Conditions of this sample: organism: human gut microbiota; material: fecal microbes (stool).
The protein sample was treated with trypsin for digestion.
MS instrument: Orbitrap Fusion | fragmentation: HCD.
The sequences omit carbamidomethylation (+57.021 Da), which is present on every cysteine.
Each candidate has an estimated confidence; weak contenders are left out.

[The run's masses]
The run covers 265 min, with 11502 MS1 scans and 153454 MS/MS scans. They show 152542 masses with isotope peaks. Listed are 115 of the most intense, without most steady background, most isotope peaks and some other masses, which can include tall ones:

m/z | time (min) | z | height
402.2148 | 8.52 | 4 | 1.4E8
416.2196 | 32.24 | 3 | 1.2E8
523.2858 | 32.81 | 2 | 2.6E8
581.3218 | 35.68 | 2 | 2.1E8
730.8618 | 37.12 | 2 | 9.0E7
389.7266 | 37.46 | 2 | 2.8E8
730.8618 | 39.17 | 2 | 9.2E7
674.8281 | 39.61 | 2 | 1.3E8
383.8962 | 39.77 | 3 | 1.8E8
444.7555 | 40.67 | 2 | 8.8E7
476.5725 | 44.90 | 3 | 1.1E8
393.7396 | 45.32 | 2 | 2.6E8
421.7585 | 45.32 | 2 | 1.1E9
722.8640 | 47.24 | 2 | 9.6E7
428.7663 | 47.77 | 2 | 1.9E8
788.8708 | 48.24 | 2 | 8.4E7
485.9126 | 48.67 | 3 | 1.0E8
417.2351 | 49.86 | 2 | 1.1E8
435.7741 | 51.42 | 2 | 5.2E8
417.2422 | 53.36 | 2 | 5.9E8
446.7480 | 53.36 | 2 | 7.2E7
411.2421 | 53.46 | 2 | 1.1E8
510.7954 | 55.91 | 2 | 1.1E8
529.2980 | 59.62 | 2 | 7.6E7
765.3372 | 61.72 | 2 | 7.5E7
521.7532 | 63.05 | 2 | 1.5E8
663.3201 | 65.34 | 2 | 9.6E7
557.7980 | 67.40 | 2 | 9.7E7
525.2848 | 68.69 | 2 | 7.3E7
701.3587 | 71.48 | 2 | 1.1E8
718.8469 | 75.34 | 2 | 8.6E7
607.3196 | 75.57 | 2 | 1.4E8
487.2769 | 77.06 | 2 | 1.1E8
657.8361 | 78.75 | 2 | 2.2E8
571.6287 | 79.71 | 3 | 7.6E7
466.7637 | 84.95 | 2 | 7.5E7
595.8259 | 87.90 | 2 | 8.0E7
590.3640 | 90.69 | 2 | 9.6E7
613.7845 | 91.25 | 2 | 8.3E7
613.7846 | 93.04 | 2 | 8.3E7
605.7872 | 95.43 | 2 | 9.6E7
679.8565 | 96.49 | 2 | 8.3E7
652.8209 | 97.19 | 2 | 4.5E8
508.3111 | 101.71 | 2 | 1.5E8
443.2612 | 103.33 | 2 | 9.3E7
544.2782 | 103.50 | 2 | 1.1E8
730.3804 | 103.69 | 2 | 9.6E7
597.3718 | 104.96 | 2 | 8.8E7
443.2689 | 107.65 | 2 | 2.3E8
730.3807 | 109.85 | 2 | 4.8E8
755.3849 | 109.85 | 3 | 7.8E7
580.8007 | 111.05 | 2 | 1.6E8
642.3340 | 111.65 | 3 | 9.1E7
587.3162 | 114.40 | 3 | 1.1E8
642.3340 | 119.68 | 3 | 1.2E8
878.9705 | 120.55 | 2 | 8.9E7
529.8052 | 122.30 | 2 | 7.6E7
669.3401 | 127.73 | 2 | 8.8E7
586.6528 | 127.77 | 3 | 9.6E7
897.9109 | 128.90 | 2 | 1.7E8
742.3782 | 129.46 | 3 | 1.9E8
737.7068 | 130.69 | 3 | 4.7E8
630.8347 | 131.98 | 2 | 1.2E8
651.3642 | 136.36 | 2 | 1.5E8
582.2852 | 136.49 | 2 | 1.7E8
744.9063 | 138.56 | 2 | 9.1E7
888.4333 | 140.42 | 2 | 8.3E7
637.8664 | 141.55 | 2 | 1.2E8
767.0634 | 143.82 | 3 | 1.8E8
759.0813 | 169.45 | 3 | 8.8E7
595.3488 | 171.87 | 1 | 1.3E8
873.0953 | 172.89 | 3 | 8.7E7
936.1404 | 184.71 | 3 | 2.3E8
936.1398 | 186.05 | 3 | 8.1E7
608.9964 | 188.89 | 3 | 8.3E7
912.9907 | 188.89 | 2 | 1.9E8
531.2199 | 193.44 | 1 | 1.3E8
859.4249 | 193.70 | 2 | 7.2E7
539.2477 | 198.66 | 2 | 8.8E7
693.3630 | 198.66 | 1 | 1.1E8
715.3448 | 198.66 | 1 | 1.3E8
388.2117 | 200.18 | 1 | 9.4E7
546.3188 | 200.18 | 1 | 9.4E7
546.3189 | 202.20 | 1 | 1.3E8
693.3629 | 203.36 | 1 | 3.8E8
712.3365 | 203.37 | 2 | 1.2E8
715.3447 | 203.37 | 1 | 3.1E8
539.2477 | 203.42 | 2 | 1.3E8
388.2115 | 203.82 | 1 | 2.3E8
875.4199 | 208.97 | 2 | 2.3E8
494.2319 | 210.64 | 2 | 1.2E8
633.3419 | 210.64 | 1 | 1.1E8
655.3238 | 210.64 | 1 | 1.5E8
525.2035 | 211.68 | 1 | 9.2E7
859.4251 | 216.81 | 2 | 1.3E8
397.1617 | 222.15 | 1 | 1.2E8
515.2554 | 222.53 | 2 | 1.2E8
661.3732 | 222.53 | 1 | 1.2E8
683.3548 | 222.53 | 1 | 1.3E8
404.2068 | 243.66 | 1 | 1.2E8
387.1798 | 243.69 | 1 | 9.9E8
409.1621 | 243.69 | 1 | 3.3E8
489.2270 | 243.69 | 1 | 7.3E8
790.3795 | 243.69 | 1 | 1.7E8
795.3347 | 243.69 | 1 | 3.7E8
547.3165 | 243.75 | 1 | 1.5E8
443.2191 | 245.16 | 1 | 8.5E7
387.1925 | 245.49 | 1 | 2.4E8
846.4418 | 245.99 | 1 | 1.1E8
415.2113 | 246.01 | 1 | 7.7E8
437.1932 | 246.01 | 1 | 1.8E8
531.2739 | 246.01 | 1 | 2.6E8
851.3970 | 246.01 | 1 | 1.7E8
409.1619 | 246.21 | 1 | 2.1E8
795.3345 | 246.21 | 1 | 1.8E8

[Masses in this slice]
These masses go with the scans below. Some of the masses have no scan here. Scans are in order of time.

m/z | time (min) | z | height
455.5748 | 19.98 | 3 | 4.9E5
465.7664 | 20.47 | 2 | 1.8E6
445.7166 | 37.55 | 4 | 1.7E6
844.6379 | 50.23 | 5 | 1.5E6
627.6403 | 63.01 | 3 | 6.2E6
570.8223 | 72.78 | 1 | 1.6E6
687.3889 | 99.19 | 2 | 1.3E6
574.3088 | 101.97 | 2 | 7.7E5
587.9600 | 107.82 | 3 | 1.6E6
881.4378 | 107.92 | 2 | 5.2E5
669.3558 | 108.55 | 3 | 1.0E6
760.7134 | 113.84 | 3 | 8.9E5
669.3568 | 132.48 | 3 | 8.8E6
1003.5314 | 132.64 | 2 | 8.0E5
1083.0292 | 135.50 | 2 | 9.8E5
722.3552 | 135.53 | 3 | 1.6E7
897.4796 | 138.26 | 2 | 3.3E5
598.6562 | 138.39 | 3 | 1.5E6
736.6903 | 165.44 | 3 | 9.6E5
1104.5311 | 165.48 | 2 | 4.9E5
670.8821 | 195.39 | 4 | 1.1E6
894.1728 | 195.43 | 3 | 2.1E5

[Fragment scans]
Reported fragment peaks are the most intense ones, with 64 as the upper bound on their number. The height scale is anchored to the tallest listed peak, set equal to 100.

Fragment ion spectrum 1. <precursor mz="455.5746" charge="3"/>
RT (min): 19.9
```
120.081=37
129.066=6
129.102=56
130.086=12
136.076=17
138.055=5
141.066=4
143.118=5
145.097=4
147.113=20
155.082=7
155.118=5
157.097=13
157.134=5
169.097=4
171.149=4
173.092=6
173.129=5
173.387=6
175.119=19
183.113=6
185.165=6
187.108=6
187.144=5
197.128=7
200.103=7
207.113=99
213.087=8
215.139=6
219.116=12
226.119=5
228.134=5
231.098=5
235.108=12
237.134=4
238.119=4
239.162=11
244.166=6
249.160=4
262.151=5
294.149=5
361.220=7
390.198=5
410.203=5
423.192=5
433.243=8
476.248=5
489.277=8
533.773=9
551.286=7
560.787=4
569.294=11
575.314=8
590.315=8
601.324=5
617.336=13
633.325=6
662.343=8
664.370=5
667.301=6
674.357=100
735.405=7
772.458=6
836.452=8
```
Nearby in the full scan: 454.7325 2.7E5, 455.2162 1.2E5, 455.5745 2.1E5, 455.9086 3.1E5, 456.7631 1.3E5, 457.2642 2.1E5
Peak identities: 129.102 [a2]; 147.113 [y1]; 157.097 [b2]; 130.086 [y1-NH3]; 569.294 [y10^2]; 533.773 [y9^2]; 836.452 [y7]; 200.103 [GAA internal]; 551.286 [y4]; 735.405 [y6]; 633.325 [y12^2]; 772.458 [y7-CH4SO]; 228.134 [b3]; 664.370 [y5]; 601.324 [y12-CH4SO^2]; 294.149 [y2]; 423.192 [y3]; 560.787 [y10-NH3^2]
Assignment: VGAATETALKEM[Oxidation]K
Est. probability: 0.99

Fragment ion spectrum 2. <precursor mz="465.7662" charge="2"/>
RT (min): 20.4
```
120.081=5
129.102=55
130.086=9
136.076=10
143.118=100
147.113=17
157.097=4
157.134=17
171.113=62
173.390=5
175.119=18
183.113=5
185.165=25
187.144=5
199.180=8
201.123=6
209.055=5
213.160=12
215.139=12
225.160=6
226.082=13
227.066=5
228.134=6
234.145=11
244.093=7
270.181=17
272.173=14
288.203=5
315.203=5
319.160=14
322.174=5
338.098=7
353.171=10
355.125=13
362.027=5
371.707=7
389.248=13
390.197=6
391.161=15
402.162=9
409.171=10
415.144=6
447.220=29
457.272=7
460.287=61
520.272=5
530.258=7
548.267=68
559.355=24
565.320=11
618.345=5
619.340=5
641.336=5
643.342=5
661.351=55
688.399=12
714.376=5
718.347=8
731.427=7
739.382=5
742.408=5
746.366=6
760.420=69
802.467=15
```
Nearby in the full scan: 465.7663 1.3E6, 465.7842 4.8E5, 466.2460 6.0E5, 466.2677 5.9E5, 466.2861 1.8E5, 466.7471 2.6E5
Peak identities: 143.118 [a2]; 760.420 [y8]; 548.267 [y6]; 171.113 [b2]; 129.102 [y1-H2O]; 661.351 [y7]; 447.220 [y5]; 185.165 [VL-CO internal]; 270.181 [b3]; 147.113 [y1]; 319.160 [y3]; 213.160 [VL internal]; 215.139 [LT internal]; 130.086 [y1-NH3]; 371.707 [y8-H2O^2]; 530.258 [y6-H2O]; 244.093 [AGD internal]; 390.197 [y4]; 742.408 [y8-H2O]; 187.144 [LT-CO internal]; 643.342 [y7-H2O]; 322.174 [y7-H2O^2]
Assignment: AVVLTGAGDK
Est. probability: 0.99

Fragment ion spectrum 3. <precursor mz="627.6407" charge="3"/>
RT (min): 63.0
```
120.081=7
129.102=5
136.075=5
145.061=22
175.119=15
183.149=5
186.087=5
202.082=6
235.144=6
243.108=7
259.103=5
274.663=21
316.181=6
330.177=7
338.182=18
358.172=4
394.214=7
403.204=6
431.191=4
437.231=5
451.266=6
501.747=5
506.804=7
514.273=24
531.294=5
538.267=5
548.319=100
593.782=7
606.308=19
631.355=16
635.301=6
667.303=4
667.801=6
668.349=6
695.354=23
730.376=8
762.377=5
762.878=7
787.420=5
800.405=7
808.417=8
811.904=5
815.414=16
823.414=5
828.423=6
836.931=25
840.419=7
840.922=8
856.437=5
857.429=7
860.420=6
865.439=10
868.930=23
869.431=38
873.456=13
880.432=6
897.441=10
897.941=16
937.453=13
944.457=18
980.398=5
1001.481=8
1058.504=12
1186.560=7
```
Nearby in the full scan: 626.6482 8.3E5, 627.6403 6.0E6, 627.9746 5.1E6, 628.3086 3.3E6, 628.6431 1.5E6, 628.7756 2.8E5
Peak identities: 548.319 [y4]; 869.431 [y16^2 13C]; 836.931 [y16-CH4SO^2]; 514.273 [b6]; 695.354 [y5]; 868.930 [y16^2]; 145.061 [b2]; 274.663 [y4^2]; 606.308 [parent-CH4SO^3]; 338.182 [y2]; 944.457 [b10]; 897.941 [y17^2 13C]; 631.355 [y5-CH4SO]; 815.414 [b9]; 175.119 [y1]; 937.453 [y8]; 873.456 [y8-CH4SO]; 1058.504 [b12]; 865.439 [y17-CH4SO^2]; 897.441 [y17^2]; 730.376 [y13-CH4SO^2]; 840.922 [y15^2 13C]; 1001.481 [b11]; 808.417 [y15-CH4SO^2]; 593.782 [b13^2]; 762.878 [y13^2 13C]; 120.081 [imm F]; 330.177 [a5]; 1186.560 [b13]; 840.419 [y15^2]; 243.108 [GGQ internal]; 667.801 [b14^2 13C]; 202.082 [b3]; 860.420 [y16-NH3^2]; 451.266 [y3]; 880.432 [y7]; 668.349 [b8]; 762.377 [y13^2]; 259.103 [b4]; 823.414 [y6]; 787.420 [a9]; 186.087 [GQ internal]; 531.294 [y4-NH3]; 811.904 [y14^2]; 136.075 [imm Y]; 667.303 [b14^2]; 431.191 [PGFE internal]; 358.172 [b5]
Assignment: SGGGVRPGFEGGQM[Oxidation]PLYR
Est. probability: 0.99

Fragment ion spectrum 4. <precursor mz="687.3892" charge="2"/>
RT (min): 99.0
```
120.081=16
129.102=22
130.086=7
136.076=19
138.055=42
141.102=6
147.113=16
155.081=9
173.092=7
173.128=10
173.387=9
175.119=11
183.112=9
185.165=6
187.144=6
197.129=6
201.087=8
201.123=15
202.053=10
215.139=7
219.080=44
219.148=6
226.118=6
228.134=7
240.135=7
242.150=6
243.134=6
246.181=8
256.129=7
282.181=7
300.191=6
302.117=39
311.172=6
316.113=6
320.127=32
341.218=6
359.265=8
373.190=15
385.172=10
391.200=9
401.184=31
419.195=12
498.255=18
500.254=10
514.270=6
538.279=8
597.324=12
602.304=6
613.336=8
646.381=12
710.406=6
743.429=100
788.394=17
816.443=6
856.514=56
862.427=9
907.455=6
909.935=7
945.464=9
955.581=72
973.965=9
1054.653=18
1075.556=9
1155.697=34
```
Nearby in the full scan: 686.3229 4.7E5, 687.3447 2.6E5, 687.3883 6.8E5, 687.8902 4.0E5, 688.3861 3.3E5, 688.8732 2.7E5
Peak identities: 743.429 [y7]; 955.581 [y9]; 856.514 [y8]; 219.080 [b2]; 302.117 [b3-H2O]; 1155.697 [y11]; 320.127 [b3]; 401.184 [b4-H2O]; 129.102 [y1-H2O]; 1054.653 [y10]; 498.255 [PTGEI internal]; 147.113 [y1]; 201.123 [TV internal]; 419.195 [b4]; 597.324 [PTGEIV internal]; 646.381 [y6]; 500.254 [b5-H2O]; 385.172 [PTGE internal]; 173.128 [TV-CO internal]; 183.112 [TV-H2O internal]; 391.200 [a4]; 155.081 [b2-CH4SO]; 246.181 [y2]; 359.265 [y3]; 613.336 [b6-H2O]; 130.086 [y1-NH3]; 282.181 [TVV-H2O internal]; 215.139 [EI-CO internal]; 256.129 [b3-CH4SO]; 243.134 [EI internal]; 300.191 [TVV internal]
Assignment: AM[Oxidation]TVVLPTGEIVK
Est. probability: 0.99

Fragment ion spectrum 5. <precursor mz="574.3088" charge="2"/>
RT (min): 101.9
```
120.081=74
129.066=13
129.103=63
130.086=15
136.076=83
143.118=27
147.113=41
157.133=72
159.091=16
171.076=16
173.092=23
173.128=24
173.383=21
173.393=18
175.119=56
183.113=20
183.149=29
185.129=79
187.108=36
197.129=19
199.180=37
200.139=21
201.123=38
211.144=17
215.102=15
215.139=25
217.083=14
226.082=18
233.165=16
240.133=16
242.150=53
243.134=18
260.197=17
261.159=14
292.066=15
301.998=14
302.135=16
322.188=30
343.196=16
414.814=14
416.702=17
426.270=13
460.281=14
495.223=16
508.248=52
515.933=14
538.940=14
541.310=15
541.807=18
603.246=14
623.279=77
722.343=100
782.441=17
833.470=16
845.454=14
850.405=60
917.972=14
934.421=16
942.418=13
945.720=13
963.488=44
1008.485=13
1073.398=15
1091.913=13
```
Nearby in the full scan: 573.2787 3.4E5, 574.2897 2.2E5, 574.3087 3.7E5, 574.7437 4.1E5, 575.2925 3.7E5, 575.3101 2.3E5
Peak identities: 722.343 [y6]; 185.129 [b2]; 623.279 [y5]; 120.081 [imm F]; 157.133 [a2]; 850.405 [y7]; 175.119 [y1]; 508.248 [y4]; 963.488 [y8]; 322.188 [y2]; 416.702 [y7-H2O^2]; 426.270 [b4]
Assignment: ALLQVDGEFR
Est. probability: 0.99

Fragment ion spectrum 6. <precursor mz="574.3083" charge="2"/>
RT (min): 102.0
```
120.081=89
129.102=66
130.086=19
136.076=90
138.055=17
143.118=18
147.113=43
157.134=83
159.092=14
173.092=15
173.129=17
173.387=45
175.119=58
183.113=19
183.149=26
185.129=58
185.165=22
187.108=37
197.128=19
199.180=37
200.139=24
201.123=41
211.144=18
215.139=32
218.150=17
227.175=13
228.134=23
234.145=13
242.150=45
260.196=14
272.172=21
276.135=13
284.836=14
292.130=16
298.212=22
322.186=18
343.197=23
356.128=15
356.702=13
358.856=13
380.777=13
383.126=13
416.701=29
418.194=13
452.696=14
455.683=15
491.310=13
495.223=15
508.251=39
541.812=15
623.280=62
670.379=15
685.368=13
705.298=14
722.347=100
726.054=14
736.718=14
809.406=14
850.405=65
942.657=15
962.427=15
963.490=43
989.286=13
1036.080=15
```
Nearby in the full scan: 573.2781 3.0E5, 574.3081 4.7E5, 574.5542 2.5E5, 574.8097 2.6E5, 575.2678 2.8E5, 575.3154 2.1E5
The same precursor as scan 5 and at about the same time. The peaks in common include scan 5's b2, y1, y2, y4, y5, y6, y7 and y8.
Peak identities: 722.347 [y6]; 120.081 [imm F]; 157.134 [a2]; 850.405 [y7]; 623.280 [y5]; 175.119 [y1]; 185.129 [b2]; 963.490 [y8]; 508.251 [y4]; 416.701 [y7-H2O^2]; 298.212 [b3]; 322.186 [y2]; 809.406 [b8-NH3]
Assignment: ALLQVDGEFR
Est. probability: 0.99

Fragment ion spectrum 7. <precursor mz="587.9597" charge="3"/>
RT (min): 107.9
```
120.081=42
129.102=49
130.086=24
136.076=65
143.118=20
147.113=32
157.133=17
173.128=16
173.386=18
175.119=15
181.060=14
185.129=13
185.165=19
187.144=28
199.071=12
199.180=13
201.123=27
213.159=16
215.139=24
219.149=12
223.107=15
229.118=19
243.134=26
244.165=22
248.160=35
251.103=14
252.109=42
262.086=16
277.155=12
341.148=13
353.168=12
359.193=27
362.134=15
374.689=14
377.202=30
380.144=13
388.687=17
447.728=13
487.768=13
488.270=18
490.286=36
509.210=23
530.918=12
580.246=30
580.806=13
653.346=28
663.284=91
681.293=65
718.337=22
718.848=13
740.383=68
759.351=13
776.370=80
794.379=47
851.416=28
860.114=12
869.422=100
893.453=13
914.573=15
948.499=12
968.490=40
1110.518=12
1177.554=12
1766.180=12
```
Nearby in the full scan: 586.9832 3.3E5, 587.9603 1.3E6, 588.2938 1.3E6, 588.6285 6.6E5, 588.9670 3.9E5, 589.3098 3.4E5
Peak identities: 663.284 [b6-H2O]; 776.370 [b7-H2O]; 681.293 [b6]; 136.076 [imm Y]; 129.102 [y1-H2O]; 794.379 [b7]; 252.109 [b2]; 968.490 [y8]; 248.160 [y2]; 147.113 [y1]; 580.246 [b5]; 130.086 [y1-NH3]; 509.210 [b4]; 388.687 [b7-H2O^2]; 362.134 [ESY-H2O internal]; 341.148 [b6^2]; 380.144 [ESY internal]
Assignment: NHQEATLIESYIDTK
Est. probability: 0.99

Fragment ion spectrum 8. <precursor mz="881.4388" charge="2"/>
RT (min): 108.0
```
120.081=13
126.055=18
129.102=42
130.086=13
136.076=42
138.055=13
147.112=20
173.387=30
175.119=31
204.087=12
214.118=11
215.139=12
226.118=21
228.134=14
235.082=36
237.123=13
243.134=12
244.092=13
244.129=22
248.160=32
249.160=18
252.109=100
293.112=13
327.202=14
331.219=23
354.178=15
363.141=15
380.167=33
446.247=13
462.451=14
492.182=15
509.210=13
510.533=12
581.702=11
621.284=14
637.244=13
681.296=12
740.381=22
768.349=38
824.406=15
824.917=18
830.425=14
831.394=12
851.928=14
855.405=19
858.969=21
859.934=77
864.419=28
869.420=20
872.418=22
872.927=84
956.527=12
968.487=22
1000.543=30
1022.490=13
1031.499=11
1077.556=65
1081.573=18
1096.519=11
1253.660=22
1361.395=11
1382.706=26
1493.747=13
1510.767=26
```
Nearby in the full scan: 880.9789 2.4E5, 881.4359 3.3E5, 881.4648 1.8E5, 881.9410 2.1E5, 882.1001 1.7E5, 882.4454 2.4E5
The same neutral mass as scan 7, at another charge and at about the same time. Recurring here: that scan's b2, b4, b6, y1, y2 and y8.
Peak identities: 252.109 [b2]; 872.927 [parent-NH3^2]; 136.076 [imm Y]; 129.102 [y1-H2O]; 235.082 [b2-NH3]; 380.167 [b3]; 248.160 [y2]; 1382.706 [y12]; 1510.767 [y13]; 968.487 [y8]; 1253.660 [y11]; 872.418 [parent-H2O^2]; 147.112 [y1]; 855.405 [y7]; 1081.573 [y9]; 824.406 [y14^2]; 492.182 [b4-NH3]; 363.141 [b3-NH3]; 509.210 [b4]; 130.086 [y1-NH3]; 1493.747 [y13-NH3]; 681.296 [b6]; 243.134 [IE internal]; 215.139 [TL internal]
Assignment: NHQEATLIESYIDTK
Est. probability: 0.99

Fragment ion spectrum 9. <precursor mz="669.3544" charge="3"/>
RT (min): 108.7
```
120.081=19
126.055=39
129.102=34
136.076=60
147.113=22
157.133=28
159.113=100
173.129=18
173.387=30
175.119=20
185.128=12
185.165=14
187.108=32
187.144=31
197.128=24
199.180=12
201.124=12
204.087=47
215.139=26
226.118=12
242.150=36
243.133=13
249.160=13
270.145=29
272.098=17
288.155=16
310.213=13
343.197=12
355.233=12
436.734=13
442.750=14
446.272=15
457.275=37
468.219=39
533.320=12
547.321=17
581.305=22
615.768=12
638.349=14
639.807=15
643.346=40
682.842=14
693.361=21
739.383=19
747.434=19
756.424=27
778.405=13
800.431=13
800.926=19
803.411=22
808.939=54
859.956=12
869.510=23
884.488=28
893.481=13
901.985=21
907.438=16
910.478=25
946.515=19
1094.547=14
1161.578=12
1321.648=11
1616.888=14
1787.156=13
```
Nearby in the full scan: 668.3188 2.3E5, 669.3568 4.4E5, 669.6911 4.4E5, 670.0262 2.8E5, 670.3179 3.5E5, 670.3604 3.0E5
Peak identities: 159.113 [a2]; 136.076 [imm Y]; 187.108 [b2]; 270.145 [b3-H2O]; 884.488 [y8]; 910.478 [y14^2]; 803.411 [y12^2]; 175.119 [y1]; 739.383 [y11^2]; 747.434 [y7]; 547.321 [y5]; 288.155 [b3]; 446.272 [y4]; 682.842 [y10^2]; 442.750 [y8^2]; 859.956 [y13^2]; 355.233 [LQI internal]; 343.197 [TLQ internal]
Assignment: SVTLQIYN[HexNAc]HSLTLSAR
Est. probability: 0.85

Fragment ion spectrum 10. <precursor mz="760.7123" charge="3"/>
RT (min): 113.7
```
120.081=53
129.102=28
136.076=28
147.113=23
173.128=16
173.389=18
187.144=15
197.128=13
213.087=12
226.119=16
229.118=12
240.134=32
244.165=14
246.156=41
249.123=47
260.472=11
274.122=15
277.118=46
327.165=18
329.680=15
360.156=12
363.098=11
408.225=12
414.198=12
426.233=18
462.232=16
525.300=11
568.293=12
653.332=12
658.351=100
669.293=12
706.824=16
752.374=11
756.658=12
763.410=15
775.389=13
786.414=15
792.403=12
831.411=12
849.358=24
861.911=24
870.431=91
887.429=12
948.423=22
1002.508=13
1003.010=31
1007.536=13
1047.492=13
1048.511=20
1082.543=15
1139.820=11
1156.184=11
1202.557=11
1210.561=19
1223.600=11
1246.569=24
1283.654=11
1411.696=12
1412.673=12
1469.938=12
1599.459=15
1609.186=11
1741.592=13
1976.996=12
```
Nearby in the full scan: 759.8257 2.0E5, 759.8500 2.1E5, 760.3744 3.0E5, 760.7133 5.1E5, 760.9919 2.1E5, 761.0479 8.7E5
Peak identities: 658.351 [y6]; 870.431 [y8]; 120.081 [imm F]; 249.123 [a2]; 277.118 [b2]; 246.156 [y2]; 462.232 [y4]; 329.680 [y6^2]; 1007.536 [b9-H2O]; 1002.508 [y18^2]; 360.156 [b3-H2O]; 1411.696 [y13]; 568.293 [b10-H2O^2]; 831.411 [y15^2]; 414.198 [VGQE internal]
Assignment: FETLQLHVGQEQPDPVTDAR
Est. probability: 0.90

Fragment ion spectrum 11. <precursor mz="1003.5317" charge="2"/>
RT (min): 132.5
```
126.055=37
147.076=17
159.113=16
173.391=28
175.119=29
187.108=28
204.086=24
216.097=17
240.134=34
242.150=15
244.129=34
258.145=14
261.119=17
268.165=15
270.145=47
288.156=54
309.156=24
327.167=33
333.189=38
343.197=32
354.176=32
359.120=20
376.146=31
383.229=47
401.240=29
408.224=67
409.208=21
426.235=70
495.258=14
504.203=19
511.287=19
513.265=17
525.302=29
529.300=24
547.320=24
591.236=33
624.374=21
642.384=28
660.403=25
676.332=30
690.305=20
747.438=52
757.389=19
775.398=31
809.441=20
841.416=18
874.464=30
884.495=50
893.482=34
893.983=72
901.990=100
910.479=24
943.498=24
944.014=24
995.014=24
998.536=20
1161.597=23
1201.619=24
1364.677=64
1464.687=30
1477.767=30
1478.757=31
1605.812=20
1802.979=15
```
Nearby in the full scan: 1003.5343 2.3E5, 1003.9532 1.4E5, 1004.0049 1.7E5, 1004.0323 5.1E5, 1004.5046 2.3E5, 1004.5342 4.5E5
The same neutral mass as scan 9, in a different charge state, but 24 min later. Recurring here: that scan's b2, b3, y1, y5, y7, y8 and y14^2.
Peak identities: 1364.677 [y10]; 288.156 [b3]; 747.438 [y7]; 884.495 [y8]; 383.229 [b4-H2O]; 270.145 [b3-H2O]; 333.189 [y3]; 343.197 [TLQ internal]; 1477.767 [y11]; 401.240 [b4]; 175.119 [y1]; 642.384 [b6]; 187.108 [b2]; 660.403 [y6]; 529.300 [b5]; 1201.619 [y9]; 547.320 [y5]; 995.014 [parent-NH3^2]; 910.479 [y14^2]; 624.374 [b6-H2O]; 1605.812 [y12]; 511.287 [b5-H2O]; 159.113 [a2]
Assignment: SVTLQIYN[HexNAc]HSLTLSAR
Est. probability: 0.90

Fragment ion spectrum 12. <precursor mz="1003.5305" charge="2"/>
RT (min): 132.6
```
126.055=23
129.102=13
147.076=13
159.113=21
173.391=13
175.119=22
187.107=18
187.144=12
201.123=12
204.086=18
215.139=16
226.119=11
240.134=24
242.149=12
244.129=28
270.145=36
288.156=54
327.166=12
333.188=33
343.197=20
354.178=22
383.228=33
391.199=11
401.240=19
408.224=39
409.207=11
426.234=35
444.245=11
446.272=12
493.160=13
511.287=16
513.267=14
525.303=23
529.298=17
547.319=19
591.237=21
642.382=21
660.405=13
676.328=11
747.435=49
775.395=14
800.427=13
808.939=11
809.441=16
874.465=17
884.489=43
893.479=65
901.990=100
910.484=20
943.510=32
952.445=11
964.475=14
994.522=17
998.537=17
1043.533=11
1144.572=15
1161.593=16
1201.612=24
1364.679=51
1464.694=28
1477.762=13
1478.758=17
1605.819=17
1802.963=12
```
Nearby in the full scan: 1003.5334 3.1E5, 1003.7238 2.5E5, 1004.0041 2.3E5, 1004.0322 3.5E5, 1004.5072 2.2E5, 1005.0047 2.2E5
Same precursor as scan 11 and at about the same time. Recurring here: that scan's y6, y7, y8, y9, y10, y11, y12 and y14^2.
Peak identities: 288.156 [b3]; 1364.679 [y10]; 747.435 [y7]; 884.489 [y8]; 270.145 [b3-H2O]; 333.188 [y3]; 383.228 [b4-H2O]; 1201.612 [y9]; 175.119 [y1]; 159.113 [a2]; 642.382 [b6]; 343.197 [TLQ internal]; 910.484 [y14^2]; 401.240 [b4]; 547.319 [y5]; 187.107 [b2]; 529.298 [b5]; 994.522 [parent-H2O^2]; 1478.758 [y11 13C]; 1605.819 [y12]; 511.287 [b5-H2O]; 215.139 [TL internal]; 1477.762 [y11]; 660.405 [y6]; 242.149 [LQ internal]; 201.123 [VT internal]; 187.144 [TL-CO internal]; 446.272 [y4]
Assignment: SVTLQIYN[HexNAc]HSLTLSAR
Est. probability: 0.85

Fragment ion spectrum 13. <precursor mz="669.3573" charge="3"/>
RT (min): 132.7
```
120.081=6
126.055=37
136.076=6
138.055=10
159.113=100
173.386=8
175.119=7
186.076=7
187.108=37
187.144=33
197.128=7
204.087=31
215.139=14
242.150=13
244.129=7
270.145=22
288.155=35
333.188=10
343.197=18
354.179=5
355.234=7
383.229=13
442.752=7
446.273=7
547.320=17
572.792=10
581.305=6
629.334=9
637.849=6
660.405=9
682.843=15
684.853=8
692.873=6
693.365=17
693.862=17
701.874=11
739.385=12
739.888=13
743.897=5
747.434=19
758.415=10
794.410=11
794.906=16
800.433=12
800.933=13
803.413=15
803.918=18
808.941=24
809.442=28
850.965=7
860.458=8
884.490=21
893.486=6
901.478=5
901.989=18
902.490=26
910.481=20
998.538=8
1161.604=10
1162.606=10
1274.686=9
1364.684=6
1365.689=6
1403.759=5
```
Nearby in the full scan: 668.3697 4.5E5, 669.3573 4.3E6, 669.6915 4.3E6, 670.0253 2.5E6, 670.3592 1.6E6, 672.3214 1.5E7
Same neutral mass and time as scan 11, whose b3, y3, y5, y6, y7, y8, y10 and y14^2 recur. So it is probably the same peptide, although on its own this scan gives no match.
Peak identities: none made
Assignment: not identified

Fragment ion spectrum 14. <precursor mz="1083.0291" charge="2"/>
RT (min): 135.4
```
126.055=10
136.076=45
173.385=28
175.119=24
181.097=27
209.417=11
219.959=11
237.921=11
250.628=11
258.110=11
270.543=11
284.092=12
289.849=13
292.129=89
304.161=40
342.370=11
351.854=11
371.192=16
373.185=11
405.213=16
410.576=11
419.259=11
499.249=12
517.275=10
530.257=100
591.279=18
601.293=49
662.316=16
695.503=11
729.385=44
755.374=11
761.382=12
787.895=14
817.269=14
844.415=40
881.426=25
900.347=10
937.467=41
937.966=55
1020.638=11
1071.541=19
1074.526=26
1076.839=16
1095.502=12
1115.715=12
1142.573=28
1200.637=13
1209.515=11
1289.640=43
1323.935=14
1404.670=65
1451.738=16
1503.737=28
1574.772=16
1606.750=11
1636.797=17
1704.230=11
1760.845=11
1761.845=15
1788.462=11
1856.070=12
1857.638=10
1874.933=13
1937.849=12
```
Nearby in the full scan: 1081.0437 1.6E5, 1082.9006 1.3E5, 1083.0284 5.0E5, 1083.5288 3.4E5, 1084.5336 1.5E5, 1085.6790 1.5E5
Peak identities: 530.257 [y4]; 292.129 [b2]; 1404.670 [y12]; 937.966 [y17^2 13C]; 601.293 [y5]; 136.076 [imm Y]; 729.385 [y6]; 1289.640 [y11]; 937.467 [y17^2]; 844.415 [y7]; 304.161 [y2]; 1503.737 [y13]; 1142.573 [y10]; 1074.526 [parent-NH3^2]; 175.119 [y1]; 1071.541 [y9]; 591.279 [b5]; 371.192 [LGEA internal]; 405.213 [b3]; 1574.772 [y14]; 662.316 [b6]; 1761.845 [y16 13C]; 787.895 [y14^2]; 761.382 [b7]; 1760.845 [y16]; 258.110 [GEA internal]
Assignment: YQLGEAVDFANIDKAPEER
Est. probability: 0.99

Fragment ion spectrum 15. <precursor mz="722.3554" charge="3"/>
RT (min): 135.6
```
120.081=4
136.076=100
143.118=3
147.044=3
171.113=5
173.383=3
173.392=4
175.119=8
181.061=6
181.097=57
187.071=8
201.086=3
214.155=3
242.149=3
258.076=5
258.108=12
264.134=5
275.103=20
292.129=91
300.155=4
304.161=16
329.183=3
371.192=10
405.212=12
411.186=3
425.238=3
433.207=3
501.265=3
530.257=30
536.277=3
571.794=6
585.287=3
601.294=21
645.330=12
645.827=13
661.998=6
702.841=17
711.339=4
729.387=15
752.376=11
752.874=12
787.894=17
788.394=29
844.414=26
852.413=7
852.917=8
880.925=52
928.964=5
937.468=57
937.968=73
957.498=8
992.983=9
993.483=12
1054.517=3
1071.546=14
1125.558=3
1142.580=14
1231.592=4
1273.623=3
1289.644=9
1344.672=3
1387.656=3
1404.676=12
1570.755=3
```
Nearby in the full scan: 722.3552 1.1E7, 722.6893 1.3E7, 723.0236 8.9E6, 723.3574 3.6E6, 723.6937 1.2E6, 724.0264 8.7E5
The same neutral mass as scan 14, at another charge and at about the same time. Recurring here: that scan's y6, y7, y9, y10, y11, y12, y14^2 and y17^2.
Peak identities: 136.076 [imm Y]; 292.129 [b2]; 937.968 [y17^2 13C]; 937.468 [y17^2]; 880.925 [y16^2]; 530.257 [y4]; 788.394 [y14^2 13C]; 844.414 [y7]; 601.294 [y5]; 275.103 [b2-NH3]; 702.841 [y12^2]; 787.894 [y14^2]; 304.161 [y2]; 729.387 [y6]; 1142.580 [y10]; 1071.546 [y9]; 645.827 [y11^2 13C]; 752.874 [y13^2 13C]; 993.483 [y18-NH3^2 13C]; 645.330 [y11^2]; 1404.676 [y12]; 258.108 [GEA internal]; 405.212 [b3]; 752.376 [y13^2]; 371.192 [LGEA internal]; 1289.644 [y11]; 992.983 [y18-NH3^2]; 175.119 [y1]; 187.071 [GE internal]; 957.498 [y8]; 852.917 [y15^2 13C]; 852.413 [y15^2]; 571.794 [y10^2]; 171.113 [LG internal]; 264.134 [a2]; 300.155 [LGE internal]; 120.081 [imm F]; 1387.656 [y12-NH3]; 536.277 [y9^2]; 1054.517 [y9-NH3]; 143.118 [LG-CO internal]; 201.086 [EA internal]; 214.155 [QL-CO internal]; 1125.558 [y10-NH3]; 433.207 [y3]; 242.149 [QL internal]
Assignment: YQLGEAVDFANIDKAPEER
Est. probability: 0.99

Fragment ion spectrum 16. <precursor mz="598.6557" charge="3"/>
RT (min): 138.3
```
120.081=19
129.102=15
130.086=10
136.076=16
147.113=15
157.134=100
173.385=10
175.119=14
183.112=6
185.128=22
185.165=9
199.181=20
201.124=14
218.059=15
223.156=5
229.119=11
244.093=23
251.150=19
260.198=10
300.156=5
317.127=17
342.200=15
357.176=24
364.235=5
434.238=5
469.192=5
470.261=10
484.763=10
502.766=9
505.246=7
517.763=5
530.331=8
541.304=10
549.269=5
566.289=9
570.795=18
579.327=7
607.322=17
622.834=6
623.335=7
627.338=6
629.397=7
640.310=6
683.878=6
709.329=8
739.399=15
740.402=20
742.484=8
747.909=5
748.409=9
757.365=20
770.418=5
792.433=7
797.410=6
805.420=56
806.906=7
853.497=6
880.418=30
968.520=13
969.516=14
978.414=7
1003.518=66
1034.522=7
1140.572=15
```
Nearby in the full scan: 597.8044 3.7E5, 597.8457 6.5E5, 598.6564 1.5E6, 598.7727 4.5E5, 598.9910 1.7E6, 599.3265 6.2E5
Peak identities: 157.134 [a2]; 1003.518 [y9]; 805.420 [y14^2]; 357.176 [LDQ internal]; 244.093 [DQ internal]; 185.128 [b2]; 120.081 [imm F]; 251.150 [LH internal]; 570.795 [y10^2]; 129.102 [y1-H2O]; 1140.572 [y10]; 739.399 [y13-NH3^2]; 147.113 [y1]; 201.124 [LD-CO internal]; 229.119 [LD internal]; 541.304 [b5]; 130.086 [y1-NH3]; 260.198 [y2]; 470.261 [LDQL internal]; 748.409 [y13^2 13C]; 530.331 [y5]; 792.433 [y7]; 627.338 [y11^2]; 683.878 [y12^2]; 364.235 [LLH internal]; 747.909 [y13^2]; 300.156 [b3]; 223.156 [LH-CO internal]
Assignment: ALDQLLHPNFDQAALK
Est. probability: 0.99

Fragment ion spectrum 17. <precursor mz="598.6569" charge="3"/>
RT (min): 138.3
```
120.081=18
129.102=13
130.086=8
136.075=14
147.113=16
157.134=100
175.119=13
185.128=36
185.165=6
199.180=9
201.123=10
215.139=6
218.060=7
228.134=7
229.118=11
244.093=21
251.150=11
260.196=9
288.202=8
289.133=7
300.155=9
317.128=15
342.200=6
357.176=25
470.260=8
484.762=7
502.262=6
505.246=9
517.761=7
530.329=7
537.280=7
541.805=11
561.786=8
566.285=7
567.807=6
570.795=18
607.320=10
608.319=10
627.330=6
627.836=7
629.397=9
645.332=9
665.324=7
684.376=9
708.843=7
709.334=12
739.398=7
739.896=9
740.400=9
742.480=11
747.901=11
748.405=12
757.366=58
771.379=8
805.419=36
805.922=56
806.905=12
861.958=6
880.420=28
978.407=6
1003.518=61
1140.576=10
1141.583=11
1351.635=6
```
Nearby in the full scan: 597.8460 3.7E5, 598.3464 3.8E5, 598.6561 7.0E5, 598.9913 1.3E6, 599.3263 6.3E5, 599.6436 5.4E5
The same precursor as scan 16 and at about the same time. Shared peaks include scan 16's y2, y5, y9, y10, y10^2, y11^2, y13^2 and y14^2.
Peak identities: 157.134 [a2]; 1003.518 [y9]; 805.922 [y14^2 13C]; 185.128 [b2]; 805.419 [y14^2]; 357.176 [LDQ internal]; 120.081 [imm F]; 570.795 [y10^2]; 147.113 [y1]; 129.102 [y1-H2O]; 748.405 [y13^2 13C]; 1141.583 [y10 13C]; 747.901 [y13^2]; 1140.576 [y10]; 300.155 [b3]; 260.196 [y2]; 740.400 [y13-NH3^2 13C2]; 739.896 [y13-NH3^2 13C]; 470.260 [LDQL internal]; 561.786 [y10-H2O^2]; 130.086 [y1-NH3]; 537.280 [y14^3]; 739.398 [y13-NH3^2]; 530.329 [y5]; 627.836 [y11^2 13C]; 502.262 [y9^2]; 861.958 [y15^2]; 627.330 [y11^2]
Assignment: ALDQLLHPNFDQAALK
Est. probability: 0.99

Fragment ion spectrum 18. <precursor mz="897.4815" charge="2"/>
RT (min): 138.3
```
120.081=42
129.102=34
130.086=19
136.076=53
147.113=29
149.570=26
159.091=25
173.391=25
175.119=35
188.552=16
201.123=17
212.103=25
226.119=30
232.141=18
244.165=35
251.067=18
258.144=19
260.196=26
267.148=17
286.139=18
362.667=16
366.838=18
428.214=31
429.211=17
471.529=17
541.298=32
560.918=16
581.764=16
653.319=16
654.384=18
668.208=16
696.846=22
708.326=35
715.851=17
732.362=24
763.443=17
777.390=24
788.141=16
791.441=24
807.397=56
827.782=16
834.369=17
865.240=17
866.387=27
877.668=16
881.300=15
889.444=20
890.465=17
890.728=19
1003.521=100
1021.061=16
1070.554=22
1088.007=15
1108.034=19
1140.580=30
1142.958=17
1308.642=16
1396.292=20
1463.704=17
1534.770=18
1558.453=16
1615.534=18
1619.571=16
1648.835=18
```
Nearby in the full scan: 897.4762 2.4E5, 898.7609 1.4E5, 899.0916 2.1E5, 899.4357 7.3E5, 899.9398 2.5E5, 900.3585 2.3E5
The same neutral mass as scan 17, in a different charge state and at about the same time. Recurring here: scan 17's y1, y2, y9 and y10.
Peak identities: 1003.521 [y9]; 120.081 [imm F]; 129.102 [y1-H2O]; 541.298 [b5]; 428.214 [b4]; 1140.580 [y10]; 147.113 [y1]; 260.196 [y2]; 732.362 [b13^2]; 791.441 [b7]; 696.846 [b12^2]; 889.444 [y8-NH3]; 130.086 [y1-NH3]; 1534.770 [b14]; 654.384 [b6]; 763.443 [a7]
Assignment: ALDQLLHPNFDQAALK
Est. probability: 0.99

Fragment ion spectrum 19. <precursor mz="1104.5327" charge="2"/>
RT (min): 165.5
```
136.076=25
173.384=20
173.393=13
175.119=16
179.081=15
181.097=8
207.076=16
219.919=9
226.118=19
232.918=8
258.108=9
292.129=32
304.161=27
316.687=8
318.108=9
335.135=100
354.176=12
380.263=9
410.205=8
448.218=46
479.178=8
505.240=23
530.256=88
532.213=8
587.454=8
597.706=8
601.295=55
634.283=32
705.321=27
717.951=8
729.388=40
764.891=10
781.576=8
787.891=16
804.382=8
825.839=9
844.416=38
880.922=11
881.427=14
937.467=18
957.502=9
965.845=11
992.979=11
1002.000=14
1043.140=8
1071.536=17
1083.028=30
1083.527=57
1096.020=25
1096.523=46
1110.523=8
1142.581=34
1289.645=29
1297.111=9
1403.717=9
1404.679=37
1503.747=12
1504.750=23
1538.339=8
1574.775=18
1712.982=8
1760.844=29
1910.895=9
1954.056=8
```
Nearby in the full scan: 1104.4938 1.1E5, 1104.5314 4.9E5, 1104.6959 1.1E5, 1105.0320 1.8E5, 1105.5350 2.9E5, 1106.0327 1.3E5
Against scan 15, this peptide measures about 43.01 Da heavier. The peaks in common include scan 15's y8, y9, y10, y11, y12, y14^2, y16^2 and y17^2. Shifted by that mass: that scan's b2 to 335.135, b3 to 448.218.
Peak identities: 335.135 [b2]; 530.256 [y4]; 601.295 [y5]; 1096.523 [parent-NH3^2 13C]; 448.218 [b3]; 729.388 [y6]; 844.416 [y7]; 1404.679 [y12]; 1142.581 [y10]; 634.283 [b5]; 1289.645 [y11]; 1760.844 [y16]; 304.161 [y2]; 705.321 [b6]; 1096.020 [parent-NH3^2]; 136.076 [imm Y]; 505.240 [b4]; 937.467 [y17^2]; 1574.775 [y14]; 1071.536 [y9]; 175.119 [y1]; 787.891 [y14^2]; 207.076 [b1]; 179.081 [a1]; 881.427 [y16^2 13C]; 1503.747 [y13]; 880.922 [y16^2]; 992.979 [y18-NH3^2]; 318.108 [b2-NH3]; 957.502 [y8]; 258.108 [GEA internal]; 804.382 [b7]
Assignment: [Carbamyl]-YQLGEAVDFANIDKAPEER
Est. probability: 0.90

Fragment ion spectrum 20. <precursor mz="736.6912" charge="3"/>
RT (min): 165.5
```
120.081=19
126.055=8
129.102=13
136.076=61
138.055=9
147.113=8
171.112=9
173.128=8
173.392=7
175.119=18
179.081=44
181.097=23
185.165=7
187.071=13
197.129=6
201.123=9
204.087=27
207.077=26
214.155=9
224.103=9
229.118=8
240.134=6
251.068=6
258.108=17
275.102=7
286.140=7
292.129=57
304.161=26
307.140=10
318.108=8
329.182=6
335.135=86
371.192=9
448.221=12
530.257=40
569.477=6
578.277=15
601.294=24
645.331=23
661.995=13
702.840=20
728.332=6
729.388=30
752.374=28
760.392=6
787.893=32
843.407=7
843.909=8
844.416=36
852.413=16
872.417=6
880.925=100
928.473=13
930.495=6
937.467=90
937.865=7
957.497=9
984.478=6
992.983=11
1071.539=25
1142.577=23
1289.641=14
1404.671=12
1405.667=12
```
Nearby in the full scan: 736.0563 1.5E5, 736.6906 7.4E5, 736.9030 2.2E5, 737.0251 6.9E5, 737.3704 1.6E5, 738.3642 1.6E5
The same neutral mass as scan 19, at another charge and at about the same time. Shared peaks include scan 19's y8, y9, y10, y11, y12, y14^2, y16^2 and y17^2.
Peak identities: 880.925 [y16^2]; 937.467 [y17^2]; 335.135 [b2]; 136.076 [imm Y]; 179.081 [a1]; 530.257 [y4]; 844.416 [y7]; 787.893 [y14^2]; 729.388 [y6]; 752.374 [y13^2]; 304.161 [y2]; 207.077 [b1]; 1071.539 [y9]; 601.294 [y5]; 645.331 [y11^2]; 1142.577 [y10]; 702.840 [y12^2]; 120.081 [imm F]; 175.119 [y1]; 258.108 [GEA internal]; 852.413 [y15^2]; 1289.641 [y11]; 187.071 [GE internal]; 1405.667 [y12 13C]; 1404.671 [y12]; 448.221 [b3]; 992.983 [y18-NH3^2]; 307.140 [a2]; 171.112 [LG internal]; 201.123 [ID-CO internal]; 957.497 [y8]; 371.192 [LGEA internal]; 318.108 [b2-NH3]; 843.909 [y15-NH3^2]; 229.118 [ID internal]; 286.140 [AVD internal]; 843.407 [y15-H2O^2]; 872.417 [y16-NH3^2]
Assignment: [Carbamyl]-YQLGEAVDFANIDKAPEER
Est. probability: 0.80

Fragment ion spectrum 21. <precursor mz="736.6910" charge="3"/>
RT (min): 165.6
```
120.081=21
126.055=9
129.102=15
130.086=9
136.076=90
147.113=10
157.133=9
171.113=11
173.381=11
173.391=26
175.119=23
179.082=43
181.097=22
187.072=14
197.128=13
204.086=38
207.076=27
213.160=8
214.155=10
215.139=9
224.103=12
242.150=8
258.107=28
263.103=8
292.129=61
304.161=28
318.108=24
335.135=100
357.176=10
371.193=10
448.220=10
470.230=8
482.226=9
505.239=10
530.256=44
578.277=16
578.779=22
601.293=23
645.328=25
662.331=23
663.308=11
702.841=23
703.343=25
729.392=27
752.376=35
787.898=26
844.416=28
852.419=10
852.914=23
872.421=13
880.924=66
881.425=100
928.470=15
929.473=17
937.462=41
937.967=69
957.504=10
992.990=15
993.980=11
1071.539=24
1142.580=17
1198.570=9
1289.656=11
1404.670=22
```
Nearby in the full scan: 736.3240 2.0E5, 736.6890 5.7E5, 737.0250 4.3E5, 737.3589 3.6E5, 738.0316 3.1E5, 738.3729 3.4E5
Same neutral mass as scan 19, in a different charge state and at about the same time. The peaks in common include scan 19's y8, y9, y10, y11, y12, y14^2, y16^2 and y17^2.
Peak identities: 881.425 [y16^2 13C]; 335.135 [b2]; 136.076 [imm Y]; 937.967 [y17^2 13C]; 880.924 [y16^2]; 530.256 [y4]; 179.082 [a1]; 937.462 [y17^2]; 752.376 [y13^2]; 258.107 [GEA internal]; 844.416 [y7]; 304.161 [y2]; 207.076 [b1]; 729.392 [y6]; 787.898 [y14^2]; 703.343 [y12^2 13C]; 645.328 [y11^2]; 1071.539 [y9]; 318.108 [b2-NH3]; 702.841 [y12^2]; 175.119 [y1]; 601.293 [y5]; 1404.670 [y12]; 120.081 [imm F]; 1142.580 [y10]; 992.990 [y18-NH3^2]; 928.470 [y17-H2O^2]; 187.072 [GE internal]; 872.421 [y16-NH3^2]; 171.113 [LG internal]; 1289.656 [y11]; 957.504 [y8]; 214.155 [QL-CO internal]; 448.220 [b3]; 357.176 [GEAV internal]; 852.419 [y15^2]; 371.193 [LGEA internal]; 505.239 [b4]; 242.150 [QL internal]; 263.103 [DF internal]
Assignment: [Carbamyl]-YQLGEAVDFANIDKAPEER
Est. probability: 0.80

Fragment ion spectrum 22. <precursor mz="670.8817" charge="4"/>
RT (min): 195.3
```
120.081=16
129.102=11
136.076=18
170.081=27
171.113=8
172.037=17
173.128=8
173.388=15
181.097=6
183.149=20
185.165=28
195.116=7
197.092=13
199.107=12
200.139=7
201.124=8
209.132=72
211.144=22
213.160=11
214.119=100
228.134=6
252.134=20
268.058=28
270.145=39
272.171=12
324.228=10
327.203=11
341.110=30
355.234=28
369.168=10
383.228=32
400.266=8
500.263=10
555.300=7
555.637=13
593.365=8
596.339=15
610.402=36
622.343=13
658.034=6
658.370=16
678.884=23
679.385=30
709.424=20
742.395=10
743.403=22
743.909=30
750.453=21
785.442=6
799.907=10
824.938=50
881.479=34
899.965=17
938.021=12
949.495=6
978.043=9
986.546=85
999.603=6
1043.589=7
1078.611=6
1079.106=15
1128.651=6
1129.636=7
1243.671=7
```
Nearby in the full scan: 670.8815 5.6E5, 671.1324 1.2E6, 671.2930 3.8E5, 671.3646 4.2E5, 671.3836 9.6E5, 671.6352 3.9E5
Peak identities: 214.119 [b2]; 986.546 [y16^2]; 824.938 [y13^2]; 270.145 [PTA internal]; 610.402 [y5]; 881.479 [y14^2]; 383.228 [IPTA internal]; 679.385 [y11^2 13C]; 743.909 [y12^2 13C]; 678.884 [y11^2]; 211.144 [IP internal]; 743.403 [y12^2]; 183.149 [IP-CO internal]; 252.134 [PTA-H2O internal]; 709.424 [b7]; 136.076 [imm Y]; 120.081 [imm F]; 596.339 [b6]; 1079.106 [y18^2 13C]; 622.343 [y10^2]; 197.092 [b2-NH3]; 272.171 [y2]; 938.021 [y15^2]; 199.107 [PT internal]; 327.203 [b3]; 324.228 [IPL internal]; 978.043 [y16-NH3^2]; 171.113 [PT-CO internal]; 400.266 [y3]; 593.365 [PTAIPL internal]; 200.139 [NI-CO internal]; 1243.671 [y10]; 181.097 [PT-H2O internal]; 785.442 [y20^3]; 1128.651 [y9]; 1078.611 [y18^2]; 658.034 [y16^3]; 999.603 [y8]; 228.134 [NI internal]
Assignment: VNIPTAIPLLYELDENFKPIKPR
Est. probability: 0.99

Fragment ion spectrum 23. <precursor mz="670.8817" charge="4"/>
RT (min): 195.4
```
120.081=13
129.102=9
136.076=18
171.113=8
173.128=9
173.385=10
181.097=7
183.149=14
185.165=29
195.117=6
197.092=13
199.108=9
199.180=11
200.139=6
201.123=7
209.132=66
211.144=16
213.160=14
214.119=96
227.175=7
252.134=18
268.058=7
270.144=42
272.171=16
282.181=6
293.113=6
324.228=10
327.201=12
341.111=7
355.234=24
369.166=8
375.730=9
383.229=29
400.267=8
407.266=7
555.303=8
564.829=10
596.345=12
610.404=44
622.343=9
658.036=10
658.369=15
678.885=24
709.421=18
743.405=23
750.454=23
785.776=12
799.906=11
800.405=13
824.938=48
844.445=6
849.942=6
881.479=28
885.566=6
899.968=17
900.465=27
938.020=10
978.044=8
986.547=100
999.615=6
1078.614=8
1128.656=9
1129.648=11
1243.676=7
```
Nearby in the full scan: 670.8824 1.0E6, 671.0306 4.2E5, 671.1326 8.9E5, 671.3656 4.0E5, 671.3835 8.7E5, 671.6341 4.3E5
The same precursor as scan 22 and at about the same time. Shared peaks include that scan's y11^2, y12^2, y13^2, y14^2, y15^2, y16^2, y16^3 and y18^2.
Peak identities: 986.547 [y16^2]; 214.119 [b2]; 824.938 [y13^2]; 610.404 [y5]; 270.144 [PTA internal]; 383.229 [IPTA internal]; 881.479 [y14^2]; 678.885 [y11^2]; 743.405 [y12^2]; 136.076 [imm Y]; 709.421 [b7]; 252.134 [PTA-H2O internal]; 272.171 [y2]; 211.144 [IP internal]; 658.369 [y16^3 13C]; 183.149 [IP-CO internal]; 197.092 [b2-NH3]; 120.081 [imm F]; 327.201 [b3]; 596.345 [b6]; 199.180 [LL-CO internal]; 658.036 [y16^3]; 938.020 [y15^2]; 324.228 [IPL internal]; 564.829 [y9^2]; 199.108 [PT internal]; 622.343 [y10^2]; 1128.656 [y9]; 171.113 [PT-CO internal]; 978.044 [y16-NH3^2]; 400.267 [y3]; 1078.614 [y18^2]; 1243.676 [y10]; 227.175 [LL internal]; 181.097 [PT-H2O internal]; 999.615 [y8]; 885.566 [y7]; 282.181 [AIP internal]; 293.113 [YE internal]
Assignment: VNIPTAIPLLYELDENFKPIKPR
Est. probability: 0.99

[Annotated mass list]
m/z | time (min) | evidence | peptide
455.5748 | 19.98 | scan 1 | VGAATETALKEM[Oxidation]K
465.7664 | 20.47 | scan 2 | AVVLTGAGDK
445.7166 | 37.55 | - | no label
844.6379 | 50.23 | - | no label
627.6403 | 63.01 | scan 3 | SGGGVRPGFEGGQM[Oxidation]PLYR
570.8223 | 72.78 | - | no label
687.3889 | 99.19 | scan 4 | AM[Oxidation]TVVLPTGEIVK
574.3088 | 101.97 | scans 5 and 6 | ALLQVDGEFR
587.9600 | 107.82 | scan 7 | NHQEATLIESYIDTK
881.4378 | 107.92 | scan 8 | NHQEATLIESYIDTK
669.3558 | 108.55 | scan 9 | SVTLQIYN[HexNAc]HSLTLSAR
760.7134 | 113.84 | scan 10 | FETLQLHVGQEQPDPVTDAR
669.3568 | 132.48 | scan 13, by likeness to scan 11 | SVTLQIYN[HexNAc]HSLTLSAR
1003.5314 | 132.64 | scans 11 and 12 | SVTLQIYN[HexNAc]HSLTLSAR
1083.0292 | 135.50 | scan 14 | YQLGEAVDFANIDKAPEER
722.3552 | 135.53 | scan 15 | YQLGEAVDFANIDKAPEER
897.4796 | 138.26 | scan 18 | ALDQLLHPNFDQAALK
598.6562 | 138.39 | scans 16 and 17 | ALDQLLHPNFDQAALK
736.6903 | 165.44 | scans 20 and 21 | [Carbamyl]-YQLGEAVDFANIDKAPEER (uncertain)
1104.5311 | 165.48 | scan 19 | [Carbamyl]-YQLGEAVDFANIDKAPEER
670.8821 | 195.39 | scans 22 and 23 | VNIPTAIPLLYELDENFKPIKPR
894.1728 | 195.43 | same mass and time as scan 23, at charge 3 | VNIPTAIPLLYELDENFKPIKPR